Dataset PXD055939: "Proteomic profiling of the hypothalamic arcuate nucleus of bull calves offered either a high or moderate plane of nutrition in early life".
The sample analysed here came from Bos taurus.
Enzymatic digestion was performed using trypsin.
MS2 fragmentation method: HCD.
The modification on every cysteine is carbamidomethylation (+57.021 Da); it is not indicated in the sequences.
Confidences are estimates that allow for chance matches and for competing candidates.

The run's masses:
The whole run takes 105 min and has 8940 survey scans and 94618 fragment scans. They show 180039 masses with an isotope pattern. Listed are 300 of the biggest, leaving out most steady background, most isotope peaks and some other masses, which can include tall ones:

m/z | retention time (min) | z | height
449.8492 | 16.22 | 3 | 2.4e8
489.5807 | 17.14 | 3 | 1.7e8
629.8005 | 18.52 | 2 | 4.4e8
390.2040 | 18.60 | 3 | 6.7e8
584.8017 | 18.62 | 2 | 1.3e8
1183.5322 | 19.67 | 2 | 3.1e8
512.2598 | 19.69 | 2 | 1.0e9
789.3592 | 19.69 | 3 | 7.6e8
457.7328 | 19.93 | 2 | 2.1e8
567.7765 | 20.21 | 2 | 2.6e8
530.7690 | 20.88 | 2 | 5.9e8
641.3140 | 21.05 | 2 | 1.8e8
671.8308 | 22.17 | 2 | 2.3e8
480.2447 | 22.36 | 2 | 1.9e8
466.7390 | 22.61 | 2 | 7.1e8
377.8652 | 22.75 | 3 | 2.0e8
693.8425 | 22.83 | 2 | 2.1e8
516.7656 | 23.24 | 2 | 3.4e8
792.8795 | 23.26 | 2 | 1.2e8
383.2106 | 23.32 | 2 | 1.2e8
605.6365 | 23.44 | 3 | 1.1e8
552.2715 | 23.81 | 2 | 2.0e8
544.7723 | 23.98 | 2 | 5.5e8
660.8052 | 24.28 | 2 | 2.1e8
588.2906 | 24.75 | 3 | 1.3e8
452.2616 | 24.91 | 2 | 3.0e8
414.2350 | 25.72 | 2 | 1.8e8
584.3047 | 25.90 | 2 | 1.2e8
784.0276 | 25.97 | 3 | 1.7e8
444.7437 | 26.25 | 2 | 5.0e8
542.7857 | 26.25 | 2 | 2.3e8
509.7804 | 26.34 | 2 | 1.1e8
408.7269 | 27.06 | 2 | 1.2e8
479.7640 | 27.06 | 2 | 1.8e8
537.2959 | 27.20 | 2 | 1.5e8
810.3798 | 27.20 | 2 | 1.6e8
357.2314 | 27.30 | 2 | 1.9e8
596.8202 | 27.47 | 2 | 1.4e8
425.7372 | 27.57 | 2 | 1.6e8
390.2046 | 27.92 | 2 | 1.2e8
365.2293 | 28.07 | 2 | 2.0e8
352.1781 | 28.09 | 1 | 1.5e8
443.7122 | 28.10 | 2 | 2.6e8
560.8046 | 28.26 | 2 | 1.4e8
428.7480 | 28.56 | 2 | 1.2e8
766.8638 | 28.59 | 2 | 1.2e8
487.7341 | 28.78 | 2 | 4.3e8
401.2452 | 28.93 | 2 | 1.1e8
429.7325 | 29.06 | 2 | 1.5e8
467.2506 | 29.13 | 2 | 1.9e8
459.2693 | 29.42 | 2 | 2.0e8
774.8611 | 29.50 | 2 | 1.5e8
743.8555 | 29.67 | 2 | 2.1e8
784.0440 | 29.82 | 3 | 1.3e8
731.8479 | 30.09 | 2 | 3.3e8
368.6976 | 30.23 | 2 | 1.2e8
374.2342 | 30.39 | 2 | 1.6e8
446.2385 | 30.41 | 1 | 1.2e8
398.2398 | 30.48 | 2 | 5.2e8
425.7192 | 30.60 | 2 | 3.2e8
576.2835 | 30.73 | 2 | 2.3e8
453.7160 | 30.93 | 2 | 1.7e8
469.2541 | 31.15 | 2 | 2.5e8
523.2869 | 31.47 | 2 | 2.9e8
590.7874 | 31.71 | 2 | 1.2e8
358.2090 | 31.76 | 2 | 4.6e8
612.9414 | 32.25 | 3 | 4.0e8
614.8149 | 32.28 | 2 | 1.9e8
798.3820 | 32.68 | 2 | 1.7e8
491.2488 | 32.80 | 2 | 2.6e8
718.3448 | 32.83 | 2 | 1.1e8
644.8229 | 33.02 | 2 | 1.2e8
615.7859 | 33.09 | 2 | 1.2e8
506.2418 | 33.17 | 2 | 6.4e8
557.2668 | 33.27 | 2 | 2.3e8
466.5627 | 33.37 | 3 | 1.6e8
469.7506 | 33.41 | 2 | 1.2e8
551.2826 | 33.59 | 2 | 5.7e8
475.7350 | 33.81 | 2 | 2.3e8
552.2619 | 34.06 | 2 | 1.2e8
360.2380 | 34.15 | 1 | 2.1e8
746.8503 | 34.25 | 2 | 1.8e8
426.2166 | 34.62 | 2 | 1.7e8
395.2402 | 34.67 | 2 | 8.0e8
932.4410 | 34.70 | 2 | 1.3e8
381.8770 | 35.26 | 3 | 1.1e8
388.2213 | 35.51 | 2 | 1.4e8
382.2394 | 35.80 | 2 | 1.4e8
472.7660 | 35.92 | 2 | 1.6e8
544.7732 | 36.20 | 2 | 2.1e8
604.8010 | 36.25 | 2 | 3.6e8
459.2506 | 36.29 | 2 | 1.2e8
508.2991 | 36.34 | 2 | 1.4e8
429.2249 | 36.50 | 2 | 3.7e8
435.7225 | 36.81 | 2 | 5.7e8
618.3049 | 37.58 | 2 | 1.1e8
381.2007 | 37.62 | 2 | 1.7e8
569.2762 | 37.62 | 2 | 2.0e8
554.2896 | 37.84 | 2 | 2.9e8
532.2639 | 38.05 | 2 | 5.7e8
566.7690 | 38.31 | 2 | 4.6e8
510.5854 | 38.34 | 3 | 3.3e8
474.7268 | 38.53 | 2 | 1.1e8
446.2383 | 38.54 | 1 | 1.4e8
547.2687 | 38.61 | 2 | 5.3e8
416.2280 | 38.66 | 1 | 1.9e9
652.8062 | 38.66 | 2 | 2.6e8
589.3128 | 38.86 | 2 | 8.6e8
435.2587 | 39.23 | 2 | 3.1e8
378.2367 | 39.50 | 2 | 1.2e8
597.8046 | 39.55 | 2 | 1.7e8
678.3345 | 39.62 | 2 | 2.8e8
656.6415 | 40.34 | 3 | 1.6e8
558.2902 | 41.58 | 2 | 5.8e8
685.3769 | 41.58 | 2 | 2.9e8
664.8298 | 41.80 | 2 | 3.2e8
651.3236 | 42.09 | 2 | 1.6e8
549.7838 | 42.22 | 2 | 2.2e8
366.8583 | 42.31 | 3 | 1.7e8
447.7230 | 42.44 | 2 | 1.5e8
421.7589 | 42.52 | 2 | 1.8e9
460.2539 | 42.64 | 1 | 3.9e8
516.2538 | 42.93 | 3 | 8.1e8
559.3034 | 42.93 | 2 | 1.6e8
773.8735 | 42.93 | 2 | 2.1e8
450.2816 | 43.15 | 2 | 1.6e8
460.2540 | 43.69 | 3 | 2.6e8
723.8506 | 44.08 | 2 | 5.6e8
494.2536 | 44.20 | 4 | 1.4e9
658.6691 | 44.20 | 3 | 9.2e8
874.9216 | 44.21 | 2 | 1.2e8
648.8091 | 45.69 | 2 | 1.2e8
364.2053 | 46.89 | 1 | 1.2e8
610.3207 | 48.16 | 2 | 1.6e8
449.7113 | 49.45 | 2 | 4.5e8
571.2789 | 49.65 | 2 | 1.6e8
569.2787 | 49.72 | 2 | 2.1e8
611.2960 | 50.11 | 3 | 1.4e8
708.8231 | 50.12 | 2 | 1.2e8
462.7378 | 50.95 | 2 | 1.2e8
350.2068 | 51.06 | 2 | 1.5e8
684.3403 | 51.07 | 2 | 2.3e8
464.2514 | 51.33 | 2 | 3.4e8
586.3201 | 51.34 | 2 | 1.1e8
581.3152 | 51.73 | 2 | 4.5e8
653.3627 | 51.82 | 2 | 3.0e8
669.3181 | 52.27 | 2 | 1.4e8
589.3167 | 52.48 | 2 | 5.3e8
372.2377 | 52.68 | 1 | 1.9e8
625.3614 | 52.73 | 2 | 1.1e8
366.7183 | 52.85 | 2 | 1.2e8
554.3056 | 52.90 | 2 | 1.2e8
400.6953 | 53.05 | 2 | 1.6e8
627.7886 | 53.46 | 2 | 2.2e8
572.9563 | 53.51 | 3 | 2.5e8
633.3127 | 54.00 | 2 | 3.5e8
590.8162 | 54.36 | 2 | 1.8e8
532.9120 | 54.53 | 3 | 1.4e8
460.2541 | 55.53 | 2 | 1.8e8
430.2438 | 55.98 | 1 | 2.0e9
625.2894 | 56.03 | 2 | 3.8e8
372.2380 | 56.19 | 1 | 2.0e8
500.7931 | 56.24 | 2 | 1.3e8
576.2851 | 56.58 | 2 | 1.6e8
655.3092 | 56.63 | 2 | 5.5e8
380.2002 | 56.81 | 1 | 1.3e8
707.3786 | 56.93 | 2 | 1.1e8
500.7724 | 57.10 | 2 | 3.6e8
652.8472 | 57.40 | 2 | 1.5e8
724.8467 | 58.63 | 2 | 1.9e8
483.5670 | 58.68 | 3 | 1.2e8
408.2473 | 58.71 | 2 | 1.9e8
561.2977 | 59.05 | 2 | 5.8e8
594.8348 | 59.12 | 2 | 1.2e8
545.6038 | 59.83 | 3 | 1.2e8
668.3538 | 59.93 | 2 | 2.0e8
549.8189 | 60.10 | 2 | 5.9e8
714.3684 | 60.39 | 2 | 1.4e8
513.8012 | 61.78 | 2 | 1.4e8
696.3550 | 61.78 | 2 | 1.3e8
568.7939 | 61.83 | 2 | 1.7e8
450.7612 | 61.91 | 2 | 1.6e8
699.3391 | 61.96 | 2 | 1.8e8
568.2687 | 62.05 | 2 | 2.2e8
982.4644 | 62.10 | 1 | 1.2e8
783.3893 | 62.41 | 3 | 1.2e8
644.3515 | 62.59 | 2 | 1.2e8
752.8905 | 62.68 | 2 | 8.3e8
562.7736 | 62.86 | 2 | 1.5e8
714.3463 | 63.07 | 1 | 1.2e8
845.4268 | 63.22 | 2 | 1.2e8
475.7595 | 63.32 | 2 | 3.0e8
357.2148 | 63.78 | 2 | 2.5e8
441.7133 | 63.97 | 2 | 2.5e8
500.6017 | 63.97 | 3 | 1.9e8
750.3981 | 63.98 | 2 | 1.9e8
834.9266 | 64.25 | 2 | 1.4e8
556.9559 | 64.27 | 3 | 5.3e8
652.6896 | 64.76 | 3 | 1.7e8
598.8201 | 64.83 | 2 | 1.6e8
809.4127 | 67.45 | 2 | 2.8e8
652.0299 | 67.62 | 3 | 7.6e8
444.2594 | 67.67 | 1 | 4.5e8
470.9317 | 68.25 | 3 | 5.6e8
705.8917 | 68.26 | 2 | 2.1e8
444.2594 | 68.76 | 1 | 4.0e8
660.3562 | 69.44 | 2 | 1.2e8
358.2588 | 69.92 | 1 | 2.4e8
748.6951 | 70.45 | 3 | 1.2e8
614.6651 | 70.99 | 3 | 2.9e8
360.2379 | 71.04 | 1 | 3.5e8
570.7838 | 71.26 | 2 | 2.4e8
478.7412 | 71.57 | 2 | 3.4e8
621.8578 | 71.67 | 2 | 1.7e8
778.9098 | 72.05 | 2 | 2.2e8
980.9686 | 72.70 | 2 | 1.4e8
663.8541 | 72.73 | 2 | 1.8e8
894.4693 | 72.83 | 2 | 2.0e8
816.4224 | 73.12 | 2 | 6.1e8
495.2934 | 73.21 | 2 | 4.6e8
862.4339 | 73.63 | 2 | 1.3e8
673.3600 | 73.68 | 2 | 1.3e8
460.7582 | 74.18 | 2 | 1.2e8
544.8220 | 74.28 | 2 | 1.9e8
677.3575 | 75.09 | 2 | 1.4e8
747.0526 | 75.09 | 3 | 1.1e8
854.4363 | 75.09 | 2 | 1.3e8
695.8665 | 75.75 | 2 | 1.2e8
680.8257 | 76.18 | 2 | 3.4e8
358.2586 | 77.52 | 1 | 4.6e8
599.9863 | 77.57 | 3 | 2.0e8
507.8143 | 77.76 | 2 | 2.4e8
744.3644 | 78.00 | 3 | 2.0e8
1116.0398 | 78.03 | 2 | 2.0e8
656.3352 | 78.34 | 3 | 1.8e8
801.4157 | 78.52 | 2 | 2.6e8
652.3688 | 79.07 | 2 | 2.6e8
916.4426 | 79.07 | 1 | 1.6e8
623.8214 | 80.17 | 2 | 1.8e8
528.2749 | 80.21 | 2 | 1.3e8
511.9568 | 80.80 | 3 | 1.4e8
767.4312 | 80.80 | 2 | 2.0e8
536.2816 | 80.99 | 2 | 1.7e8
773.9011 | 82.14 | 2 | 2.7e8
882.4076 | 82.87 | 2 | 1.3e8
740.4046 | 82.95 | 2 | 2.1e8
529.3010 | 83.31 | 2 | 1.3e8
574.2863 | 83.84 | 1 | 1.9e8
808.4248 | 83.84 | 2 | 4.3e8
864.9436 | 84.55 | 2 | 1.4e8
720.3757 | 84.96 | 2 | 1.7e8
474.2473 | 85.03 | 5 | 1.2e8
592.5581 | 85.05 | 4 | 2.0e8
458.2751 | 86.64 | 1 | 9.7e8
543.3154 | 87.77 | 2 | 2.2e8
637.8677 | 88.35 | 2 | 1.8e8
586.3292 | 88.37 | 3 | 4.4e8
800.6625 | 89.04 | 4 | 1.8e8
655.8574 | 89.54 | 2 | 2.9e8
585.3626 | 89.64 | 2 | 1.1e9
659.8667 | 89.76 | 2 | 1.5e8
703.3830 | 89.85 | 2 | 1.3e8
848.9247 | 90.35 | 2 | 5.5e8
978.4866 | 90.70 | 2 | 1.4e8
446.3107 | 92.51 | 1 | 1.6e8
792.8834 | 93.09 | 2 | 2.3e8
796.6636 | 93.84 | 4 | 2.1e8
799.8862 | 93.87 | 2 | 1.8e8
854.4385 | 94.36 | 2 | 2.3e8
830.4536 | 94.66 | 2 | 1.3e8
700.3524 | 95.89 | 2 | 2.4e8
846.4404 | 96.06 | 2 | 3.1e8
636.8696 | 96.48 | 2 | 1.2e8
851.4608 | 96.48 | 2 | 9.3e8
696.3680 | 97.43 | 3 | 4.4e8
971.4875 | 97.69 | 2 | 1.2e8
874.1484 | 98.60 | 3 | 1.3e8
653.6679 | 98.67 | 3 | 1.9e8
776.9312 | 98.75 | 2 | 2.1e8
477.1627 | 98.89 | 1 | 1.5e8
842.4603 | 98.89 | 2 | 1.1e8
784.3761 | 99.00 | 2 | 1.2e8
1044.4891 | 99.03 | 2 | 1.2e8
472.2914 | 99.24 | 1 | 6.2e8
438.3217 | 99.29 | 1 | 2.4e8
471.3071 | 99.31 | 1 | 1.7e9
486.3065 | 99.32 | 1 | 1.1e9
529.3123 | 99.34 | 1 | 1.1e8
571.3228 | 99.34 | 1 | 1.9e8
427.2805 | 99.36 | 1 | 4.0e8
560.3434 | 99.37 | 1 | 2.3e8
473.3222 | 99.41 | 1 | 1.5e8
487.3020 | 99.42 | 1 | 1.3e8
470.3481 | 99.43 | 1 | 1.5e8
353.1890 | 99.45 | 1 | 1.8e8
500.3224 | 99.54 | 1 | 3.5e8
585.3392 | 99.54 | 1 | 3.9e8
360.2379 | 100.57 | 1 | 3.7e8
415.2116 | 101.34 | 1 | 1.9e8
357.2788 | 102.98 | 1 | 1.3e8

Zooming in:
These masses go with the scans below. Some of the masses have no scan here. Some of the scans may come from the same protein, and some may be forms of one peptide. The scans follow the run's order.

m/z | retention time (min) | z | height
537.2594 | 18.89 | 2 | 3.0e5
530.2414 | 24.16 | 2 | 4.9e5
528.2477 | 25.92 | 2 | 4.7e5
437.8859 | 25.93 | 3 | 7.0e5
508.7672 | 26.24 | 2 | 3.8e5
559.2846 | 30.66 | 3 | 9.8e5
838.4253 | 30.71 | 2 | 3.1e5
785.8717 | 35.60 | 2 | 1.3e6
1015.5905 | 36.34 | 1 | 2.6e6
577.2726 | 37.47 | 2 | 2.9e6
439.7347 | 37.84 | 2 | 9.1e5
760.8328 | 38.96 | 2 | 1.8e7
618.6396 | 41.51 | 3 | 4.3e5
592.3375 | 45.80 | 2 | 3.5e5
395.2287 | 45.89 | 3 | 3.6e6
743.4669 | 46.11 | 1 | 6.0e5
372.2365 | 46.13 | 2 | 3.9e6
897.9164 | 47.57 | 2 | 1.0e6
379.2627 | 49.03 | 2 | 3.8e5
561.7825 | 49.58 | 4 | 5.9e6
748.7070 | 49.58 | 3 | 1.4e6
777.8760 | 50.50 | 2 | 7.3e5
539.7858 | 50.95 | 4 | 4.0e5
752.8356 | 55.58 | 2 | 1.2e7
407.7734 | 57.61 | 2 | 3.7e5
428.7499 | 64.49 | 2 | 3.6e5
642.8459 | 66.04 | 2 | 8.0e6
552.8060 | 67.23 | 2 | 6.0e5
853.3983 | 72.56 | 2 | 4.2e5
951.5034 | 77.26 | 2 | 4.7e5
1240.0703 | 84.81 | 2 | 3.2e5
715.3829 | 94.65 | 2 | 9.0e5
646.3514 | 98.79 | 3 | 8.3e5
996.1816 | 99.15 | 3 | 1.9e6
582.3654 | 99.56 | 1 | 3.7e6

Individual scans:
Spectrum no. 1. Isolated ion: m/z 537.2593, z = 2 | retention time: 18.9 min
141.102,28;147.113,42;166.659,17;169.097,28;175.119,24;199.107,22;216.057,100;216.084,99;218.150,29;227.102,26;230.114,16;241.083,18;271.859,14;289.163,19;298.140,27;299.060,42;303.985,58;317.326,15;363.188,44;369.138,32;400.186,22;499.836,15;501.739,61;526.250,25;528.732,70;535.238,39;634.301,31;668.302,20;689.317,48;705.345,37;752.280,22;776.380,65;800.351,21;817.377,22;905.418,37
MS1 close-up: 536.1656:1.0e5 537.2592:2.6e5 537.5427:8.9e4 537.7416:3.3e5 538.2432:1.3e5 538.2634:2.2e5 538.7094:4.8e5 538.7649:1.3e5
Identified fragments: a2 141.102; y1 147.113; b2 169.097; y2 218.150; b3 298.140; y10++ 501.739; y5 535.238; y6 634.301; y7 705.345; y8 776.380; y9 905.418
What it could be:
1. APEAAVSDDAK - 99%
From: Neuron navigator 1 (NAV1, A0AAA9TZB0)
Apparently also in the isolation window: QEQYYSEK [z=2] - y3 363.188; y4 526.250; y5 689.317; y6 817.377

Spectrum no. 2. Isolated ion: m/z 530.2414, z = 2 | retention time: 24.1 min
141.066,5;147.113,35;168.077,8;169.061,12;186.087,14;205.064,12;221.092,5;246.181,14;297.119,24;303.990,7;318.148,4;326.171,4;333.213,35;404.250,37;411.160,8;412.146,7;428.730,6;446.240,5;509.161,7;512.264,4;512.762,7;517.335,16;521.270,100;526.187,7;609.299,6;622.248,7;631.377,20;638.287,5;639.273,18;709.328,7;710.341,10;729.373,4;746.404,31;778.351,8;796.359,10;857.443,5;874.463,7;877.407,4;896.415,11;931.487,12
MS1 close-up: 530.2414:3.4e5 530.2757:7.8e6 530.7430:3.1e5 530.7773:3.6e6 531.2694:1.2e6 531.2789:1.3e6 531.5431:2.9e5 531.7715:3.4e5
Identified fragments: b2 221.092; y4 446.240; y5 609.299; y6 710.341; y8 896.415
What it could be:
1. YGETYAEAR - 90%
From: Synaptotagmin-12 (SYT12, E1BEH9)
Apparently also in the isolation window: QGQDNLASVK [z=2] - y1 147.113; b2 186.087; y2 246.181; y3 333.213; y4 404.250; y5 517.335; y6 631.377; y7 746.404; y8 874.463; y9 931.487

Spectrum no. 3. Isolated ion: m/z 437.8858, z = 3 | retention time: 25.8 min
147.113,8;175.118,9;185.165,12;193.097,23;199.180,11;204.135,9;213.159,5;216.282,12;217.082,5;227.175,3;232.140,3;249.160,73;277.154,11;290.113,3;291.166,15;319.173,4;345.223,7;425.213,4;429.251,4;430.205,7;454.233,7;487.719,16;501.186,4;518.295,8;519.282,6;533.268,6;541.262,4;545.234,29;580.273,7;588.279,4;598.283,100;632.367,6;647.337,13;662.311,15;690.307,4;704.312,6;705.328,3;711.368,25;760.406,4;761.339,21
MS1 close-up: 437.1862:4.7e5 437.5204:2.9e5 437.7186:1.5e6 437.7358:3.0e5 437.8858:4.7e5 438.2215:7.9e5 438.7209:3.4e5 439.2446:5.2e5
Identified fragments: y1 147.113; y3 291.166; b7++ 454.233; b4-NH3 501.186; y5 518.295
What it could be:
1. QHDHYILNGSK - 90%
From: Isobutyryl-CoA dehydrogenase, mitochondrial (ACAD8, Q0NXR6)

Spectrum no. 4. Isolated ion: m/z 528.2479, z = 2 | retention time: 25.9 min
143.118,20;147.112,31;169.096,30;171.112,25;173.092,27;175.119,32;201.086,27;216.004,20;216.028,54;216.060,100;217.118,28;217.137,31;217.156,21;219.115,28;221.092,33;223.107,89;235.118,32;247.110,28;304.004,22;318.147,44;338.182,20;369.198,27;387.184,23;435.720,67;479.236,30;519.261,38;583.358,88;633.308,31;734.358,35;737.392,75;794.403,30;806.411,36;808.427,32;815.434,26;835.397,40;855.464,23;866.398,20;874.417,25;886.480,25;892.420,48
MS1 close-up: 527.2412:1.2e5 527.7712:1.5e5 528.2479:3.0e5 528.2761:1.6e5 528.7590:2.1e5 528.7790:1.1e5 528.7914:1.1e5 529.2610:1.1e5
Identified fragments: y1 147.112; b2 221.092; y3-H2O 387.184; y5 633.308; y6 734.358; y7 835.397; y8-H2O 874.417; y8 892.420
What it could be:
1. YGTTLDEEK - 85%
2. YGTTVEEEK - 10%
From: Teneurin-4 (TENM4, A0A3Q1N0V2)

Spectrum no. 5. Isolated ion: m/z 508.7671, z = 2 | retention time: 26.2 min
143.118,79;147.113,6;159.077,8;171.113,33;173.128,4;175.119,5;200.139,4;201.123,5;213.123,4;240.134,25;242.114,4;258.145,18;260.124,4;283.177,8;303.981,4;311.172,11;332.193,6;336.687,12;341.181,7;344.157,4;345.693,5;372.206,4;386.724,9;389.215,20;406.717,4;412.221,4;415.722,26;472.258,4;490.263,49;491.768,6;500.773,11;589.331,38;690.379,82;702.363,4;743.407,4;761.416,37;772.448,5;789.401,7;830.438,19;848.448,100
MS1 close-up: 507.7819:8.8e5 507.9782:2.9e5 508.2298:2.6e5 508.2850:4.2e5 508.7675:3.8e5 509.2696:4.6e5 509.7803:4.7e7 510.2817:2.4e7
Identified fragments: none
What it could be: not identified

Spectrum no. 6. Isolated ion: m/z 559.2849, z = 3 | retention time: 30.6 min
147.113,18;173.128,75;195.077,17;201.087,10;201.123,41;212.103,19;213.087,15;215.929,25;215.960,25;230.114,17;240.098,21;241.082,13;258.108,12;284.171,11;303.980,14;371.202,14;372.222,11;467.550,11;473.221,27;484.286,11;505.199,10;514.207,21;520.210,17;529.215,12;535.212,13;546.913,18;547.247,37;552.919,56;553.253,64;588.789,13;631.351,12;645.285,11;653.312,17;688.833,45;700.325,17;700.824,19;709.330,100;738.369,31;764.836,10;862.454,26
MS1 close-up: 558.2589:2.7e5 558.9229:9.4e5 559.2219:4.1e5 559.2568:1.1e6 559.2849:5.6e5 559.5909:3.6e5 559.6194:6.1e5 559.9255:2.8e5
Identified fragments: y1 147.113; a2 173.128; b2 201.123; y3 372.222; b11++ 588.789; y11++ 653.312; y12++ 688.833; y13++ 738.369; y7 862.454
What it could be:
1. SLVAEAENPQHQPQK - 99%
From: Protein 4.1 (EPB41, A0AAF6YQG5)

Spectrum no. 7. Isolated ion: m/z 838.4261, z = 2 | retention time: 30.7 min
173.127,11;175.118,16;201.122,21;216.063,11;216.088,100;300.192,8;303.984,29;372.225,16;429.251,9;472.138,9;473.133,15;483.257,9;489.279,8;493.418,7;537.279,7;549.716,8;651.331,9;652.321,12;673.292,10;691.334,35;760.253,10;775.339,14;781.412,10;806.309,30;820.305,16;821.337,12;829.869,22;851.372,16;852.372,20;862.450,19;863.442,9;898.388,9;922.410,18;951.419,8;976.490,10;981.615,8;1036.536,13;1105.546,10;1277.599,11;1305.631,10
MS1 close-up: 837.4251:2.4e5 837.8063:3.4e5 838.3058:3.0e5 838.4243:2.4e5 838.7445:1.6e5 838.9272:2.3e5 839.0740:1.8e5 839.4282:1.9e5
Same neutral mass as scan 6, in a different charge state and at about the same time. The peaks in common include scan 6's b2, y3 and y7.
Identified fragments: a2 173.127; b2 201.122; b3 300.192; y3 372.225; y4-NH3 483.257; y7 862.450; y8 976.490; y9 1105.546; y11 1305.631
What it could be:
1. SLVAEAENPQHQPQK - 99%
From: Protein 4.1 (EPB41, A0AAF6YQG5)

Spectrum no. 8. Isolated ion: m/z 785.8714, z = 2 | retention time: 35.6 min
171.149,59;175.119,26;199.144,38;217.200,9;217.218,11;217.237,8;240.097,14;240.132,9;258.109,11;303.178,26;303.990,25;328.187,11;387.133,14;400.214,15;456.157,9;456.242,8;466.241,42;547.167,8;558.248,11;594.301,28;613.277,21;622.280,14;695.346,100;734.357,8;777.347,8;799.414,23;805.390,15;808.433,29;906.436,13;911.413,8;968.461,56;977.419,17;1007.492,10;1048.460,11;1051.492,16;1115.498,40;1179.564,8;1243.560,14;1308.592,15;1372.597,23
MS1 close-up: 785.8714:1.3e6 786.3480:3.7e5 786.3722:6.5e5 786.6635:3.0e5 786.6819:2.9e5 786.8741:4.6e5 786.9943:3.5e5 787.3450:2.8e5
Identified fragments: a2 171.149; y1 175.119; b2 199.144; internal EQ-H2O 240.097; internal EQ 258.109; y2 303.178; b3 328.187; b4 456.242; y3 466.241; y8++ 558.248; y4 594.301; y9-H2O++ 613.277; y9++ 622.280; y5 695.346; precursor-NH3++ 777.347; y6 808.433; y7 968.461; y8-CH4SO 1051.492; y8 1115.498; y9-CH4SO 1179.564; y9 1243.560; y10-CH4SO 1308.592; y10 1372.597
What it could be:
1. VVEQM(ox)CITQYQR - 99%
From: Major prion protein (PRNP, P10279)

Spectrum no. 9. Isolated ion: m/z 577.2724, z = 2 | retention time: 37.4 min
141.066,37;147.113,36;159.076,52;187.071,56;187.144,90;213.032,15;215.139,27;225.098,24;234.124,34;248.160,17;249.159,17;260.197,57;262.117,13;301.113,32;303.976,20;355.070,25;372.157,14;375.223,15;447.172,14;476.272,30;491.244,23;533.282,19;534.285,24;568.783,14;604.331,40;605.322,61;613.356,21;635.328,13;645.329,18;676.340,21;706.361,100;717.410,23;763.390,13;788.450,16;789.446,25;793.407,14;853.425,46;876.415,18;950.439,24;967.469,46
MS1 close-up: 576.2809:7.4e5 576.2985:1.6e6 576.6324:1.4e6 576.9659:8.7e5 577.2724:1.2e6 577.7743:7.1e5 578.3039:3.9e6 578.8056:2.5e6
Identified fragments: y1 147.113; a2 159.076; b2 187.071; internal NF-CO 234.124; y2 260.197; internal NF 262.117; b3 301.113; y3 375.223; internal TETD 447.172; y4 476.272; y6 706.361; y7 853.425; y8-NH3 950.439; y8 967.469
What it could be:
1. GENFTETDIK - 99%
From: Major prion protein (PRNP, P10279)
Apparently also in the isolation window: TLSHPQQM(ox)ALLDQTK [z=3] - b2 215.139; y2 248.160; y4 491.244; y5 604.331; y6 717.410; y7 788.450

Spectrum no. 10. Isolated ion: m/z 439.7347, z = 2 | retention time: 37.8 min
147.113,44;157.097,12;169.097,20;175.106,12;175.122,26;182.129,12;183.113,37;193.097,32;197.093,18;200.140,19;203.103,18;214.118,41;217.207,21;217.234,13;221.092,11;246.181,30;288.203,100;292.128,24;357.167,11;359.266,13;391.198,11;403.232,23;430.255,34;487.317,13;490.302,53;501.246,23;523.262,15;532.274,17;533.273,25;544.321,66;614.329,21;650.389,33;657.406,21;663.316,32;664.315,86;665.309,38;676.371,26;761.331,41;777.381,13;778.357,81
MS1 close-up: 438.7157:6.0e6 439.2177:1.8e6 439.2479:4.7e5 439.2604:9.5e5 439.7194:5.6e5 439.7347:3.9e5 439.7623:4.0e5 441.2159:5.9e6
Identified fragments: y1 147.113; a2 175.106; b2 203.103; y2 246.181; y4 490.302; y6 676.371
What it could be:
1. TTADPFVK - 95%
From: Synaptotagmin-12 (SYT12, E1BEH9)

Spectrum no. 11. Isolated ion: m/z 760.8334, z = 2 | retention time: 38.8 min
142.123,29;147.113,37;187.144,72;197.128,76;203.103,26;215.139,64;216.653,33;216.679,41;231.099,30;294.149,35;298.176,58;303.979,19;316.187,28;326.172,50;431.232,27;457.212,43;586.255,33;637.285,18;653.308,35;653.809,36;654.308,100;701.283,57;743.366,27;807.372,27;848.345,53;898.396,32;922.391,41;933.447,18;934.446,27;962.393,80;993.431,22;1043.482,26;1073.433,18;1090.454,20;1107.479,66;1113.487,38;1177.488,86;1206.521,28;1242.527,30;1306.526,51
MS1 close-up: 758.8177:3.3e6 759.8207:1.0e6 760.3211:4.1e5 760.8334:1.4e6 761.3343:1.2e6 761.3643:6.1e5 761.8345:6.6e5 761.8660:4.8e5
Identified fragments: y1 147.113; a2 187.144; b2-H2O 197.128; internal TE-CO 203.103; b2 215.139; internal TE 231.099; y2 294.149; a3 316.187; b3-H2O 326.172; y3 457.212; y4 586.255; y5-CH4SO 637.285; y5 701.283; y6 848.345; y7-CH4SO 898.396; y7 962.393; y8-NH3 1073.433; y8 1090.454; y9-CH4SO 1113.487; y9 1177.488; y10-CH4SO 1242.527; y10 1306.526
What it could be:
1. LTESQNFDEYM(ox)K - 99%
From: Fatty acid-binding protein, brain (FABP7, Q09139)

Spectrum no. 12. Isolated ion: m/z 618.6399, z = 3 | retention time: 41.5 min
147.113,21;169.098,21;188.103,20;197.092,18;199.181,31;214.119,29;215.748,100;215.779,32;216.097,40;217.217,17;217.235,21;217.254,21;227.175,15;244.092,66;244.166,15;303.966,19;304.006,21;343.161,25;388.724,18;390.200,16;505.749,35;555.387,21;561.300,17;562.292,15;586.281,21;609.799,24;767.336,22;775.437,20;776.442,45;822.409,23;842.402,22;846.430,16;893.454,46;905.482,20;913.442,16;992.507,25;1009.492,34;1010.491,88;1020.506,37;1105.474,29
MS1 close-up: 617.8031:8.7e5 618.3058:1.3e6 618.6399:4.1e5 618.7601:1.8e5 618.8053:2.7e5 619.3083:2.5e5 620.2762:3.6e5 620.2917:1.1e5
Identified fragments: y1 147.113; b2-NH3 197.092; b2 214.119; y2 244.166; internal PASS 343.161; y10++ 505.749; y11++ 562.292; y8 842.402; y9 913.442; y10 1010.491
What it could be:
1. VNSNSLDLPASSDTHAPK at M+1 - 90%
From: Neuron navigator 1 (NAV1, A0AAA9TZB0)

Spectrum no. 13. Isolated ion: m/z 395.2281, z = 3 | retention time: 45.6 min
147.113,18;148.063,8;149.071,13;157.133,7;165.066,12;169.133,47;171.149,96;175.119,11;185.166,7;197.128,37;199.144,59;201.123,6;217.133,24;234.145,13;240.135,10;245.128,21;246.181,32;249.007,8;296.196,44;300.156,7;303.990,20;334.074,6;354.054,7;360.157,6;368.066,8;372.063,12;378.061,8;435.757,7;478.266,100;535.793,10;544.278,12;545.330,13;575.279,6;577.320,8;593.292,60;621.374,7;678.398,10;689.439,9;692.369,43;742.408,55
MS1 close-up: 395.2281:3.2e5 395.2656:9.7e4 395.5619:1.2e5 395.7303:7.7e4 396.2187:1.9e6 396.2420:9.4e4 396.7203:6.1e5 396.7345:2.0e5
Identified fragments: a2 157.133; y1 175.119; y7++ 435.757; y9++ 535.793; y6 742.408
What it could be:
1. LAEKPEDLIR - 90%
From: Protein 4.1 (EPB41, A0AAF6YQG5)

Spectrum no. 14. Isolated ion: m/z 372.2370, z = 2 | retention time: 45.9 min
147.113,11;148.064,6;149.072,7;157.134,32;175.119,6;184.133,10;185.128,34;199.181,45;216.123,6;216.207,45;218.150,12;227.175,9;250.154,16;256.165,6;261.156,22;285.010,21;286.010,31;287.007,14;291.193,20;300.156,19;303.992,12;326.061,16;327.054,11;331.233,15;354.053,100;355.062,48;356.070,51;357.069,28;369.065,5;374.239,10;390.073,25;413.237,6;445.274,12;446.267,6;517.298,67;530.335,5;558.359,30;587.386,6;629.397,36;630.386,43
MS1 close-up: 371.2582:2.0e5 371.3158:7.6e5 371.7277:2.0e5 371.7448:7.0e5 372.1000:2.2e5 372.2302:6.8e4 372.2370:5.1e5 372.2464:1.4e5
Identified fragments: y1 147.113; a2 199.181; y2 218.150; b2 227.175; internal LAD 300.156; y3 331.233; b4 413.237; y5 517.298; y6 630.386
What it could be:
1. LLADLAK - 85%
2. LIGELAK - 10%
From: NmrA-like family domain-containing protein 1 (NMRAL1, Q0VCN1)

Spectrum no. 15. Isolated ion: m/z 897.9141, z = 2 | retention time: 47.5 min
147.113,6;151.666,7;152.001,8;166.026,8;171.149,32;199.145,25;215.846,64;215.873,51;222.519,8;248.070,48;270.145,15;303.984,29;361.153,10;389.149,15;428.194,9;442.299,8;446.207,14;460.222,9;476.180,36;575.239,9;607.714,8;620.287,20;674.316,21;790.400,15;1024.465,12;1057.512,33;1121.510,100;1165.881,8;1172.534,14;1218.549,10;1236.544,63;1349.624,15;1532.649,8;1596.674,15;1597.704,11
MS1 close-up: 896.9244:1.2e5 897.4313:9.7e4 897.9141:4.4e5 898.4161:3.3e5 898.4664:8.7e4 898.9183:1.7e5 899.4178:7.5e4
Identified fragments: y1 147.113; a2 171.149; b2 199.145; internal SC 248.070; internal SCI 361.153; internal CID 389.149; b4-H2O 428.194; b4 446.207; internal VSCI 460.222; internal SCID 476.180; y5 620.287; b6 674.316; y7 790.400; y9 1024.465; y10-CH4SO 1057.512; y10 1121.510; y11-CH4SO 1172.534; y11-H2O 1218.549; y11 1236.544; y12 1349.624; y14 1596.674
What it could be:
1. VVSCIDPSM(ox)GLSEEQK - 95%
From: Isobutyryl-CoA dehydrogenase, mitochondrial (ACAD8, Q0NXR6)

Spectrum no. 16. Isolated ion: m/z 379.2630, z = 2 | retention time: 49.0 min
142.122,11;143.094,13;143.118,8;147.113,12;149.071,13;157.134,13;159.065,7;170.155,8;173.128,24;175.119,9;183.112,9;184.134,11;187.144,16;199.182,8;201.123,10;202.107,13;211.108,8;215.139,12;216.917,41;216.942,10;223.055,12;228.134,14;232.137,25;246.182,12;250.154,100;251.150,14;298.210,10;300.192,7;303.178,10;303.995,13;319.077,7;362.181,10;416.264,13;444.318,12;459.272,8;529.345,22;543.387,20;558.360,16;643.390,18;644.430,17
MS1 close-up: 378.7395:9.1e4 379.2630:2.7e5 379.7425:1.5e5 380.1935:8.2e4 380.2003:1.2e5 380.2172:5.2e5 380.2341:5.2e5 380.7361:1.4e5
Identified fragments: y1 147.113; a2 187.144; b2 215.139; y2 246.182; y4 444.318; y5 543.387; y6 644.430
What it could be:
1. LTVVVVK - 99%
From: Synaptotagmin-12 (SYT12, E1BEH9)

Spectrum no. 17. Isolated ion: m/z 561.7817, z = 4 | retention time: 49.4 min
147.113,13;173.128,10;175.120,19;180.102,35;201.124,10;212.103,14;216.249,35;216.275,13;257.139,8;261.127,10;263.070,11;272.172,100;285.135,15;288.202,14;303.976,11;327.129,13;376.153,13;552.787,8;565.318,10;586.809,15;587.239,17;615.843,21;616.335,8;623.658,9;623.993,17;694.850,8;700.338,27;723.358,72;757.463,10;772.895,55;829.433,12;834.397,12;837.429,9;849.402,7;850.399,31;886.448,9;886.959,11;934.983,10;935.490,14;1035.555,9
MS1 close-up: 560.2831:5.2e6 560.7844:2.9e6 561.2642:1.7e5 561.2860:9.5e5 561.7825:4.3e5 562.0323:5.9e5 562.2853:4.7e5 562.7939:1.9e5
Identified fragments: y1 147.113; b2 261.127; internal DPN 327.129; b3 376.153; y10++ 586.809; b5 587.239; y17+++ 623.658; y17+++ iso1 623.993; y12++ 694.850; b6 700.338; y13++ 723.358; y7 757.463; y14++ 772.895; y15++ 829.433; y16++ 886.448; y17++ 934.983; y17++ iso1 935.490; y9 1035.555
What it could be:
1. IM(ox)DPNIVGSEHYDVARGVQK - 99%
From: ATP synthase F(1) complex catalytic subunit beta, mitochondrial (ATP5F1B, P00829)

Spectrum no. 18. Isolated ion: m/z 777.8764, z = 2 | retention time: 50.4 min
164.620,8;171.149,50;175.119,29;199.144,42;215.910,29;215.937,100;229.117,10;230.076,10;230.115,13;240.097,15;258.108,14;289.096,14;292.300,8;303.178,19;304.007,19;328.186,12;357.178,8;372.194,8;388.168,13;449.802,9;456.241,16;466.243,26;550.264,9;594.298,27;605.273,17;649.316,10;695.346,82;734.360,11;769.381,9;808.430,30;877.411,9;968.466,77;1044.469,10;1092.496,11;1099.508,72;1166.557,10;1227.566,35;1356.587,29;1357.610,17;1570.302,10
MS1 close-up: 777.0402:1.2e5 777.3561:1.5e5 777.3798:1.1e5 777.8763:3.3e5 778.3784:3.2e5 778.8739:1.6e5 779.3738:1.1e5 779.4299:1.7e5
Relative to scan 8, this peptide measures about 15.99 Da lighter. Shared peaks include that scan's b4, y1, y2, y3, y4, y5, y6 and y7. Shifted by that mass, divided by the ion's charge: scan 8's y8 to 1099.508, y8++ to 550.264, y9 to 1227.566, y10 to 1356.587.
Identified fragments: a2 171.149; y1 175.119; b2 199.144; internal VE 229.117; internal TQ 230.115; internal EQ-H2O 240.097; internal EQ 258.108; y2 303.178; b3 328.186; internal VEQ 357.178; b4 456.241; y3 466.243; y8++ 550.264; y4 594.298; y9-H2O++ 605.273; y5 695.346; y6 808.430; y7 968.466; y8 1099.508; y9 1227.566; y10 1356.587
What it could be:
1. VVEQMCITQYQR - 99%
From: Major prion protein (PRNP, P10279)

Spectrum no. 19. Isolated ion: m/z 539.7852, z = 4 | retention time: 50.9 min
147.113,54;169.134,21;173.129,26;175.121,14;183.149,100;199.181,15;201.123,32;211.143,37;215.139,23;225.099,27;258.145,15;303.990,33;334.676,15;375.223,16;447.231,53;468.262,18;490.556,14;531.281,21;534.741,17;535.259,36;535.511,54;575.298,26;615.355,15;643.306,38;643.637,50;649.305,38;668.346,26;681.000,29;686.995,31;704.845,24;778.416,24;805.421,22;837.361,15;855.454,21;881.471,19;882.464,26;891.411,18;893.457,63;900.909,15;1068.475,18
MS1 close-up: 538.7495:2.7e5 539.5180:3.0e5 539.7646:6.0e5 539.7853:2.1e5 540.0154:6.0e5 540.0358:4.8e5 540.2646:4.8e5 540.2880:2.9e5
Identified fragments: y1 175.121; y5++ 334.676; y7++ 447.231; y5 668.346; y7 893.457
What it could be:
1. VQNVHTGLDLSVPQHQEVR - 60%
From: HCLS1-binding protein 3 (HS1BP3, A0A3Q1NI16), if the peptide is right

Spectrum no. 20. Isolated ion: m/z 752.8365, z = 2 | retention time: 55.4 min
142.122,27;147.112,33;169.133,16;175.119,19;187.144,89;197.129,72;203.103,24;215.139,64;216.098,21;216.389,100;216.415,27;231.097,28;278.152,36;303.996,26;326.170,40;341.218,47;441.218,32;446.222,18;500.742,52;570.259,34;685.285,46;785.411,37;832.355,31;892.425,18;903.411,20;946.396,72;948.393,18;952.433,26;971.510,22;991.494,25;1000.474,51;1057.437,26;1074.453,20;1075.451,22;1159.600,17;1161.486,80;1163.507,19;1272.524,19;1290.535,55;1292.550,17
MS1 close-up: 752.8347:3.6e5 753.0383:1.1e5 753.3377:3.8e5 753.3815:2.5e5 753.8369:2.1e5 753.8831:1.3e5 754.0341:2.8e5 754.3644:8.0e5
Relative to scan 11, this peptide measures about 15.99 Da lighter. Recurring here: scan 11's b2 and y1. Shifted by that mass: scan 11's y2 to 278.152, y3 to 441.218, y4 to 570.259, y5 to 685.285, y6 to 832.355.
Identified fragments: y1 147.112; a2 187.144; b2-H2O 197.129; internal TE-CO 203.103; b2 215.139; internal SQ 216.098; internal TE 231.097; y2 278.152; b3-H2O 326.170; y3 441.218; y4 570.259; y5 685.285; y6 832.355; y7 946.396; y8-NH3 1057.437; y8 1074.453; y8 iso1 1075.451; y9 1161.486; y10-H2O 1272.524; y10 1290.535
What it could be:
1. LTESQNFDEYMK - 99%
From: Fatty acid-binding protein, brain (FABP7, Q09139)

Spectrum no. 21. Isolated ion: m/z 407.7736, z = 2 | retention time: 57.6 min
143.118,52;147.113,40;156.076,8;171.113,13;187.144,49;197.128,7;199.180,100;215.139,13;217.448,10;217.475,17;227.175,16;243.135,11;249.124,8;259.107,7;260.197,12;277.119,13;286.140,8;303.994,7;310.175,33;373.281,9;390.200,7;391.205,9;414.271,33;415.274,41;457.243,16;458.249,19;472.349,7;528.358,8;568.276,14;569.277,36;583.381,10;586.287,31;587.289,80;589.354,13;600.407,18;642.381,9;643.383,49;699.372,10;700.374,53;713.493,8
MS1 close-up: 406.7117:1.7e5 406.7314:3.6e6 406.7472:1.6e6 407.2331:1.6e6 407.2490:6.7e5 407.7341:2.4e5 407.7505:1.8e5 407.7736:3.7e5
Identified fragments: y1 147.113; a2 187.144; b2-H2O 197.128; b2 215.139; y2 260.197; y3 373.281; y4 472.349; y5-NH3 583.381; y5 600.407; y6 713.493
What it could be:
1. TLQVLIK - 80%
2. TIQVILK - 15%
From: 54 kDa nucleoporin (NUP54, A0AAA9TE19)

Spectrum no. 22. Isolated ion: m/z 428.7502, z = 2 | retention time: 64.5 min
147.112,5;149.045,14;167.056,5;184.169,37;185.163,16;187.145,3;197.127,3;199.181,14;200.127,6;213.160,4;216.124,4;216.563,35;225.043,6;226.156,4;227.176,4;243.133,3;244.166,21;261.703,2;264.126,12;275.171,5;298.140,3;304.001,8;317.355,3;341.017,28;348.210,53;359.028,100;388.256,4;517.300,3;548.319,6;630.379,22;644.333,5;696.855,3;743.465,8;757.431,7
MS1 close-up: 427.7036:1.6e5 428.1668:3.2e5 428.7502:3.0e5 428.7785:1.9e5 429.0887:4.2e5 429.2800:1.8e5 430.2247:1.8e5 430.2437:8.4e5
Identified fragments: y1 147.112; a2 185.163; b2 213.160; y2-H2O 226.156; y2 244.166; y5 644.333; y6 757.431
What it could be:
1. VLDWVPK - 90%
From: Neuron navigator 1 (NAV1, A0AAA9TZB0)

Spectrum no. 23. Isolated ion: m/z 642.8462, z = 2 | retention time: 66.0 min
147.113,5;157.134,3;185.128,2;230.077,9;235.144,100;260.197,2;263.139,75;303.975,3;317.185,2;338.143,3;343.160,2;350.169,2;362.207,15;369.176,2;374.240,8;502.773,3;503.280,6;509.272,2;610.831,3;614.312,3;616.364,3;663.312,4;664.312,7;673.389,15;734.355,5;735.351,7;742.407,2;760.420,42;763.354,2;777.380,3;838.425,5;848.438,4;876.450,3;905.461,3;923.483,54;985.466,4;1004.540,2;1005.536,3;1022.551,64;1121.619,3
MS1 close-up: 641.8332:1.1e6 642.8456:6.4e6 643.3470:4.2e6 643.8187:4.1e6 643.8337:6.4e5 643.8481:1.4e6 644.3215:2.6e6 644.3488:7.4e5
Identified fragments: y1 147.113; a2 235.144; y2 260.197; b2 263.139; internal VYS 350.169; b3 362.207; y3 374.240; y9-H2O++ 502.773; y4 503.280; y5 616.364; y6 673.389; y7-H2O 742.407; y7 760.420; y8 923.483; y9-H2O 1004.540; y9-H2O iso1 1005.536; y9 1022.551; y10 1121.619
What it could be:
1. YVVYSGLENIK - 99%
From: NmrA-like family domain-containing protein 1 (NMRAL1, Q0VCN1)

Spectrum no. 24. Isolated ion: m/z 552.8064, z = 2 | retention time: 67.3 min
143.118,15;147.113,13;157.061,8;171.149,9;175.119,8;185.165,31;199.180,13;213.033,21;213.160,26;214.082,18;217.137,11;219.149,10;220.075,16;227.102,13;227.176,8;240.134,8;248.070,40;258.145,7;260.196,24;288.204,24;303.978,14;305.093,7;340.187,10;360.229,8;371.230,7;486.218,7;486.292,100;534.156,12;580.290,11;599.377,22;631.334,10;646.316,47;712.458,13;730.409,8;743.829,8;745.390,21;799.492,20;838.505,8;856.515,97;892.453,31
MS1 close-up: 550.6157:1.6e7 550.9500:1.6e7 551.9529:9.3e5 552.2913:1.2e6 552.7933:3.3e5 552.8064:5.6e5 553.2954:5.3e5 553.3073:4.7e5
Identified fragments: y1 175.119; a2 185.165; b2 213.160; y2 288.204; b3 360.229; y6 646.316; y7 745.390; y8 892.453
What it could be:
1. VLFVGEGDIR - 99%
From: HCLS1-binding protein 3 (HS1BP3, A0A3Q1NI16)

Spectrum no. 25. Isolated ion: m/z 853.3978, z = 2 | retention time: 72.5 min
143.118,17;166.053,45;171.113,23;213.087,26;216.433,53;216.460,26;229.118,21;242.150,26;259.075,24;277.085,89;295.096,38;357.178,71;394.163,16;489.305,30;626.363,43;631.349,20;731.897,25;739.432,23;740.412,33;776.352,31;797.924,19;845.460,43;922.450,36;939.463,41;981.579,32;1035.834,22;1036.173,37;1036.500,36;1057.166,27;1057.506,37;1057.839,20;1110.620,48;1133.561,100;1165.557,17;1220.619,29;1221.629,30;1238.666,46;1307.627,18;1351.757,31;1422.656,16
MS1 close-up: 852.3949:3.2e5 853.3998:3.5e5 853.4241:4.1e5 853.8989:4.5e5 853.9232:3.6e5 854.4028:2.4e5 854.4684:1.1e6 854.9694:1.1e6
Identified fragments: y1 166.053; y2-H2O 277.085; y2 295.096; y3 394.163; b9-NH3 922.450; b9 939.463; b11 1165.557
What it could be:
1. QFAAIHAEAPEFVEM(ox) - 75%
From: ATP synthase F(1) complex catalytic subunit beta, mitochondrial (ATP5F1B, P00829), if the peptide is right

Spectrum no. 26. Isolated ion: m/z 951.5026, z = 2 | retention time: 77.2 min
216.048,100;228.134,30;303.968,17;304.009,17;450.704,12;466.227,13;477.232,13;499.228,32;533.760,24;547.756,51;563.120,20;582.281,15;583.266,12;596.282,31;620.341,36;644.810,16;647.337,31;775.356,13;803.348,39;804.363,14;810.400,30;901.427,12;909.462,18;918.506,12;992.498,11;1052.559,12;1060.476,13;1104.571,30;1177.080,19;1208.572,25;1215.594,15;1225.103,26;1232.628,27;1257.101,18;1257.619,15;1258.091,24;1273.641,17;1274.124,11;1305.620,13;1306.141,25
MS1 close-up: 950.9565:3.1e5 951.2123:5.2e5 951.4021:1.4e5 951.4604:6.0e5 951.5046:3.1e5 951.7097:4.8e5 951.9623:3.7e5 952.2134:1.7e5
Identified fragments: b2 228.134; y5 620.341; y8 918.506; y10 1104.571; y11-NH3 1215.594; y11 1232.628
What it could be:
1. VQLDTIQGELNAPTQFK - 90%
From: 54 kDa nucleoporin (NUP54, A0AAA9TE19)

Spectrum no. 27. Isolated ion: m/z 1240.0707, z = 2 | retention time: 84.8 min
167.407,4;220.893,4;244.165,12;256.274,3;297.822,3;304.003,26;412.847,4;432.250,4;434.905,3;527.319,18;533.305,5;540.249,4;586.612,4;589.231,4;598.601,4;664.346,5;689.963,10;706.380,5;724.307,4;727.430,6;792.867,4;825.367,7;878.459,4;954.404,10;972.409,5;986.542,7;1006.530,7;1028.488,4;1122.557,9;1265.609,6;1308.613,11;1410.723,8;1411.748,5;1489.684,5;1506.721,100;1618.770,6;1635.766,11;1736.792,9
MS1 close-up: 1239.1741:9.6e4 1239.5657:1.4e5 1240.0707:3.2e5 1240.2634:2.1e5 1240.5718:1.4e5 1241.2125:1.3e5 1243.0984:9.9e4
Identified fragments: y4 432.250; y5 533.305; y6 664.346; b6-H2O 724.307; b7-H2O 825.367; b8-H2O 954.404; b8 972.409; y10 1006.530; y13 1265.609; y16-NH3 1489.684; y16 1506.721; y17 1635.766; y18 1736.792
What it could be:
1. FASYCLTEPGSGSDAASLMTSAVR at M+1 - 90%
From: Isobutyryl-CoA dehydrogenase, mitochondrial (ACAD8, Q0NXR6)

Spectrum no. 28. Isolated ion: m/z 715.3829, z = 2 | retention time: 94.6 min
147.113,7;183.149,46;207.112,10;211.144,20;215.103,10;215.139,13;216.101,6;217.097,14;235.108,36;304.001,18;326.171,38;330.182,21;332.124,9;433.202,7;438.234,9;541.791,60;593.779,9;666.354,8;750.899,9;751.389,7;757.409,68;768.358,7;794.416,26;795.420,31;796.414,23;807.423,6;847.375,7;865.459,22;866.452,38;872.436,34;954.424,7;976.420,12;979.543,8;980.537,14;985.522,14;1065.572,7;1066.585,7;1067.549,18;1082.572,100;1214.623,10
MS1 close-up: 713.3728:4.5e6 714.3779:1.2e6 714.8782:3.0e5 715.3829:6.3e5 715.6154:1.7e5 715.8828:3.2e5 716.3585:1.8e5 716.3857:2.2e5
Identified fragments: y1 147.113; internal IP-CO 183.149; a2 207.112; internal IP 211.144; b2-H2O 217.097; b2 235.108; internal PLD 326.171; b3-H2O 330.182; y10++ 541.791; y7 757.409; y8 872.436; y9 985.522; y10 1082.572
What it could be:
1. FSIPLDPAALEEK - 99%
From: Synaptotagmin-12 (SYT12, E1BEH9)

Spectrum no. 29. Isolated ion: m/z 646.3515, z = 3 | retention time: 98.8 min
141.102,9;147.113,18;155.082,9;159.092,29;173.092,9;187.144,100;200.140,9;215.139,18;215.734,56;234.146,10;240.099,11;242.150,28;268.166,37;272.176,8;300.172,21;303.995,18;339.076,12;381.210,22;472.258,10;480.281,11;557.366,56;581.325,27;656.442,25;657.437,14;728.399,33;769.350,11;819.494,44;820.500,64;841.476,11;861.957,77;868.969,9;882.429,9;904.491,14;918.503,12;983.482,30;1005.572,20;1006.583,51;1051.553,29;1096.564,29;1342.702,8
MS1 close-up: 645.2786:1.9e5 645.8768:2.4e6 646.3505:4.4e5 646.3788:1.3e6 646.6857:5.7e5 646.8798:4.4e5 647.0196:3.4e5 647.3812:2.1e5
Identified fragments: y1 147.113; a2 187.144; b2 215.139; y2 234.146; y3 381.210; y4 480.281; y5 581.325; y6 728.399; y7 841.476; y15++ 861.957; y16++ 918.503; b9 983.482; b10 1096.564
What it could be:
1. TLGVRPEDDLLFTVFSK - 99%
From: Plexin-A4 (PLXNA4, A0AAA9T2L8)
Apparently also in the isolation window: ATLWYVPLSLK [z=2] - b2 173.092; b4 472.258; y5 557.366; y7 819.494; y8 1005.572

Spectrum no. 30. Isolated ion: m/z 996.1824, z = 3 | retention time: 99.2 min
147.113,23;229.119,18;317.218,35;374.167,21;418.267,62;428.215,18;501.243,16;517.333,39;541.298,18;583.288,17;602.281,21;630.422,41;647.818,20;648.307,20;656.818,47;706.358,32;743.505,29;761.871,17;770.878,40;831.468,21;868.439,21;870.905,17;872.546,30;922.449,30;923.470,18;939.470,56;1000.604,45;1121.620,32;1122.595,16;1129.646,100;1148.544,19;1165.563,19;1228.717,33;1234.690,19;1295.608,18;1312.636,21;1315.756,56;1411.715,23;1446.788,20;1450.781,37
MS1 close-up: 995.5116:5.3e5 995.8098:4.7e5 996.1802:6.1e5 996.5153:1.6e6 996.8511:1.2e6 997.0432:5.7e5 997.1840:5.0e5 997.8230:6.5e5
Identified fragments: y1 147.113; internal VE 229.119; y3 317.218; y4 418.267; y5 517.333; b11++ 583.288; internal PEFVE 602.281; y6 630.422; b12-H2O++ 647.818; b12-NH3++ 648.307; b12++ 656.818; b13++ 706.358; y7 743.505; b14-H2O++ 761.871; b14++ 770.878; b8 868.439; b16-H2O++ 870.905; y8 872.546; b9-NH3 922.449; b9 939.470; y9 1000.604; y10 1129.646; b11-NH3 1148.544; b11 1165.563; y11 1228.717; b12-NH3 1295.608; b12 1312.636; y12 1315.756; b13 1411.715; y13 1446.788
What it could be:
1. QFAAIHAEAPEFVEMSVEQEILVTGIK - 99%
From: ATP synthase F(1) complex catalytic subunit beta, mitochondrial (ATP5F1B, P00829)

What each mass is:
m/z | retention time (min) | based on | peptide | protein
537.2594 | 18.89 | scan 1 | APEAAVSDDAK | NAV1
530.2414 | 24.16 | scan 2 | YGETYAEAR | SYT12
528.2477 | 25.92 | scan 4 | YGTTLDEEK | TENM4
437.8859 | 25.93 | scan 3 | QHDHYILNGSK | ACAD8
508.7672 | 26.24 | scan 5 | no label | -
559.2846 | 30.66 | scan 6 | SLVAEAENPQHQPQK | EPB41
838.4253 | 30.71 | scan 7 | SLVAEAENPQHQPQK | EPB41
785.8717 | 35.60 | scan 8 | VVEQM(ox)CITQYQR | PRNP
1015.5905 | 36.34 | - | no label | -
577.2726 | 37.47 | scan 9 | GENFTETDIK | PRNP
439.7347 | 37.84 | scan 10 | TTADPFVK | SYT12
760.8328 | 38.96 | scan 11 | LTESQNFDEYM(ox)K | FABP7
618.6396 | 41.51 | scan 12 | VNSNSLDLPASSDTHAPK at M+1 | NAV1
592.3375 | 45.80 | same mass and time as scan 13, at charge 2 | LAEKPEDLIR | EPB41
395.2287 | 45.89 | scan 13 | LAEKPEDLIR | EPB41
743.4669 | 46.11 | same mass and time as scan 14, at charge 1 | LLADLAK | NMRAL1
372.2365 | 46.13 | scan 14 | LLADLAK | NMRAL1
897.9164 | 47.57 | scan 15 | VVSCIDPSM(ox)GLSEEQK | ACAD8
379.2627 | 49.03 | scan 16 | LTVVVVK | SYT12
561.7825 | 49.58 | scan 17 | IM(ox)DPNIVGSEHYDVARGVQK | ATP5F1B
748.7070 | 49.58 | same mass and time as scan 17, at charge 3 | IM(ox)DPNIVGSEHYDVARGVQK | ATP5F1B
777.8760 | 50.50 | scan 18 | VVEQMCITQYQR | PRNP
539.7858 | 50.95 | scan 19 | VQNVHTGLDLSVPQHQEVR (uncertain) | HS1BP3, if the peptide is right
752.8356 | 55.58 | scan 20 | LTESQNFDEYMK | FABP7
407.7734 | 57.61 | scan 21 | TLQVLIK (I or L uncertain) | NUP54
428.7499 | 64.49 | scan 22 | VLDWVPK | NAV1
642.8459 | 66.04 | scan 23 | YVVYSGLENIK | NMRAL1
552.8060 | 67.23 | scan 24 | VLFVGEGDIR | HS1BP3
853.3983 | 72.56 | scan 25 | QFAAIHAEAPEFVEM(ox) (uncertain) | ATP5F1B, if the peptide is right
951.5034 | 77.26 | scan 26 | VQLDTIQGELNAPTQFK | NUP54
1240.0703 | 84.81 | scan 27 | FASYCLTEPGSGSDAASLMTSAVR at M+1 | ACAD8
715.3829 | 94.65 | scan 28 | FSIPLDPAALEEK | SYT12
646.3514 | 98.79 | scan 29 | TLGVRPEDDLLFTVFSK | PLXNA4
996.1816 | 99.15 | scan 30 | QFAAIHAEAPEFVEMSVEQEILVTGIK | ATP5F1B
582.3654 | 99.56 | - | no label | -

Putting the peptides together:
- Scans 1, 12 and 22: 3 peptides of Neuron navigator 1 (NAV1, A0AAA9TZB0). These scans cover residues 470-480, 1087-1104 and 1937-1943 of its 2099 residues.
- Scans 2, 10, 16 and 28: 4 peptides of Synaptotagmin-12 (SYT12, E1BEH9). These scans cover residues 66-74, 221-233, 300-306 and 317-324 of its 421 residues.
- Scans 3, 15 and 27: 3 peptides of Isobutyryl-CoA dehydrogenase, mitochondrial (ACAD8, Q0NXR6). These scans cover residues 32-47 and 156-190 of its 416 residues.
- Scans 6, 7 and 13: 2 peptides of Protein 4.1 (EPB41, A0AAF6YQG5). These scans cover residues 6-20 and 632-641 of its 860 residues.
- Scans 8, 9 and 18: 2 peptides of Major prion protein (PRNP, P10279). These scans cover residues 206-215 and 220-231 of its 264 residues.
- Scans 14 and 23: 2 peptides of NmrA-like family domain-containing protein 1 (NMRAL1, Q0VCN1). These scans cover residues 96-102 and 108-118 of its 299 residues.
- Scans 17 and 30: 2 peptides of ATP synthase F(1) complex catalytic subunit beta, mitochondrial (ATP5F1B, P00829). These scans cover residues 162-188 and 407-426 of its 528 residues. Scan 25 may belong here too.
- Scans 21 and 26: 2 peptides of 54 kDa nucleoporin (NUP54, A0AAA9TE19). These scans cover residues 443-449 and 469-485 of its 564 residues.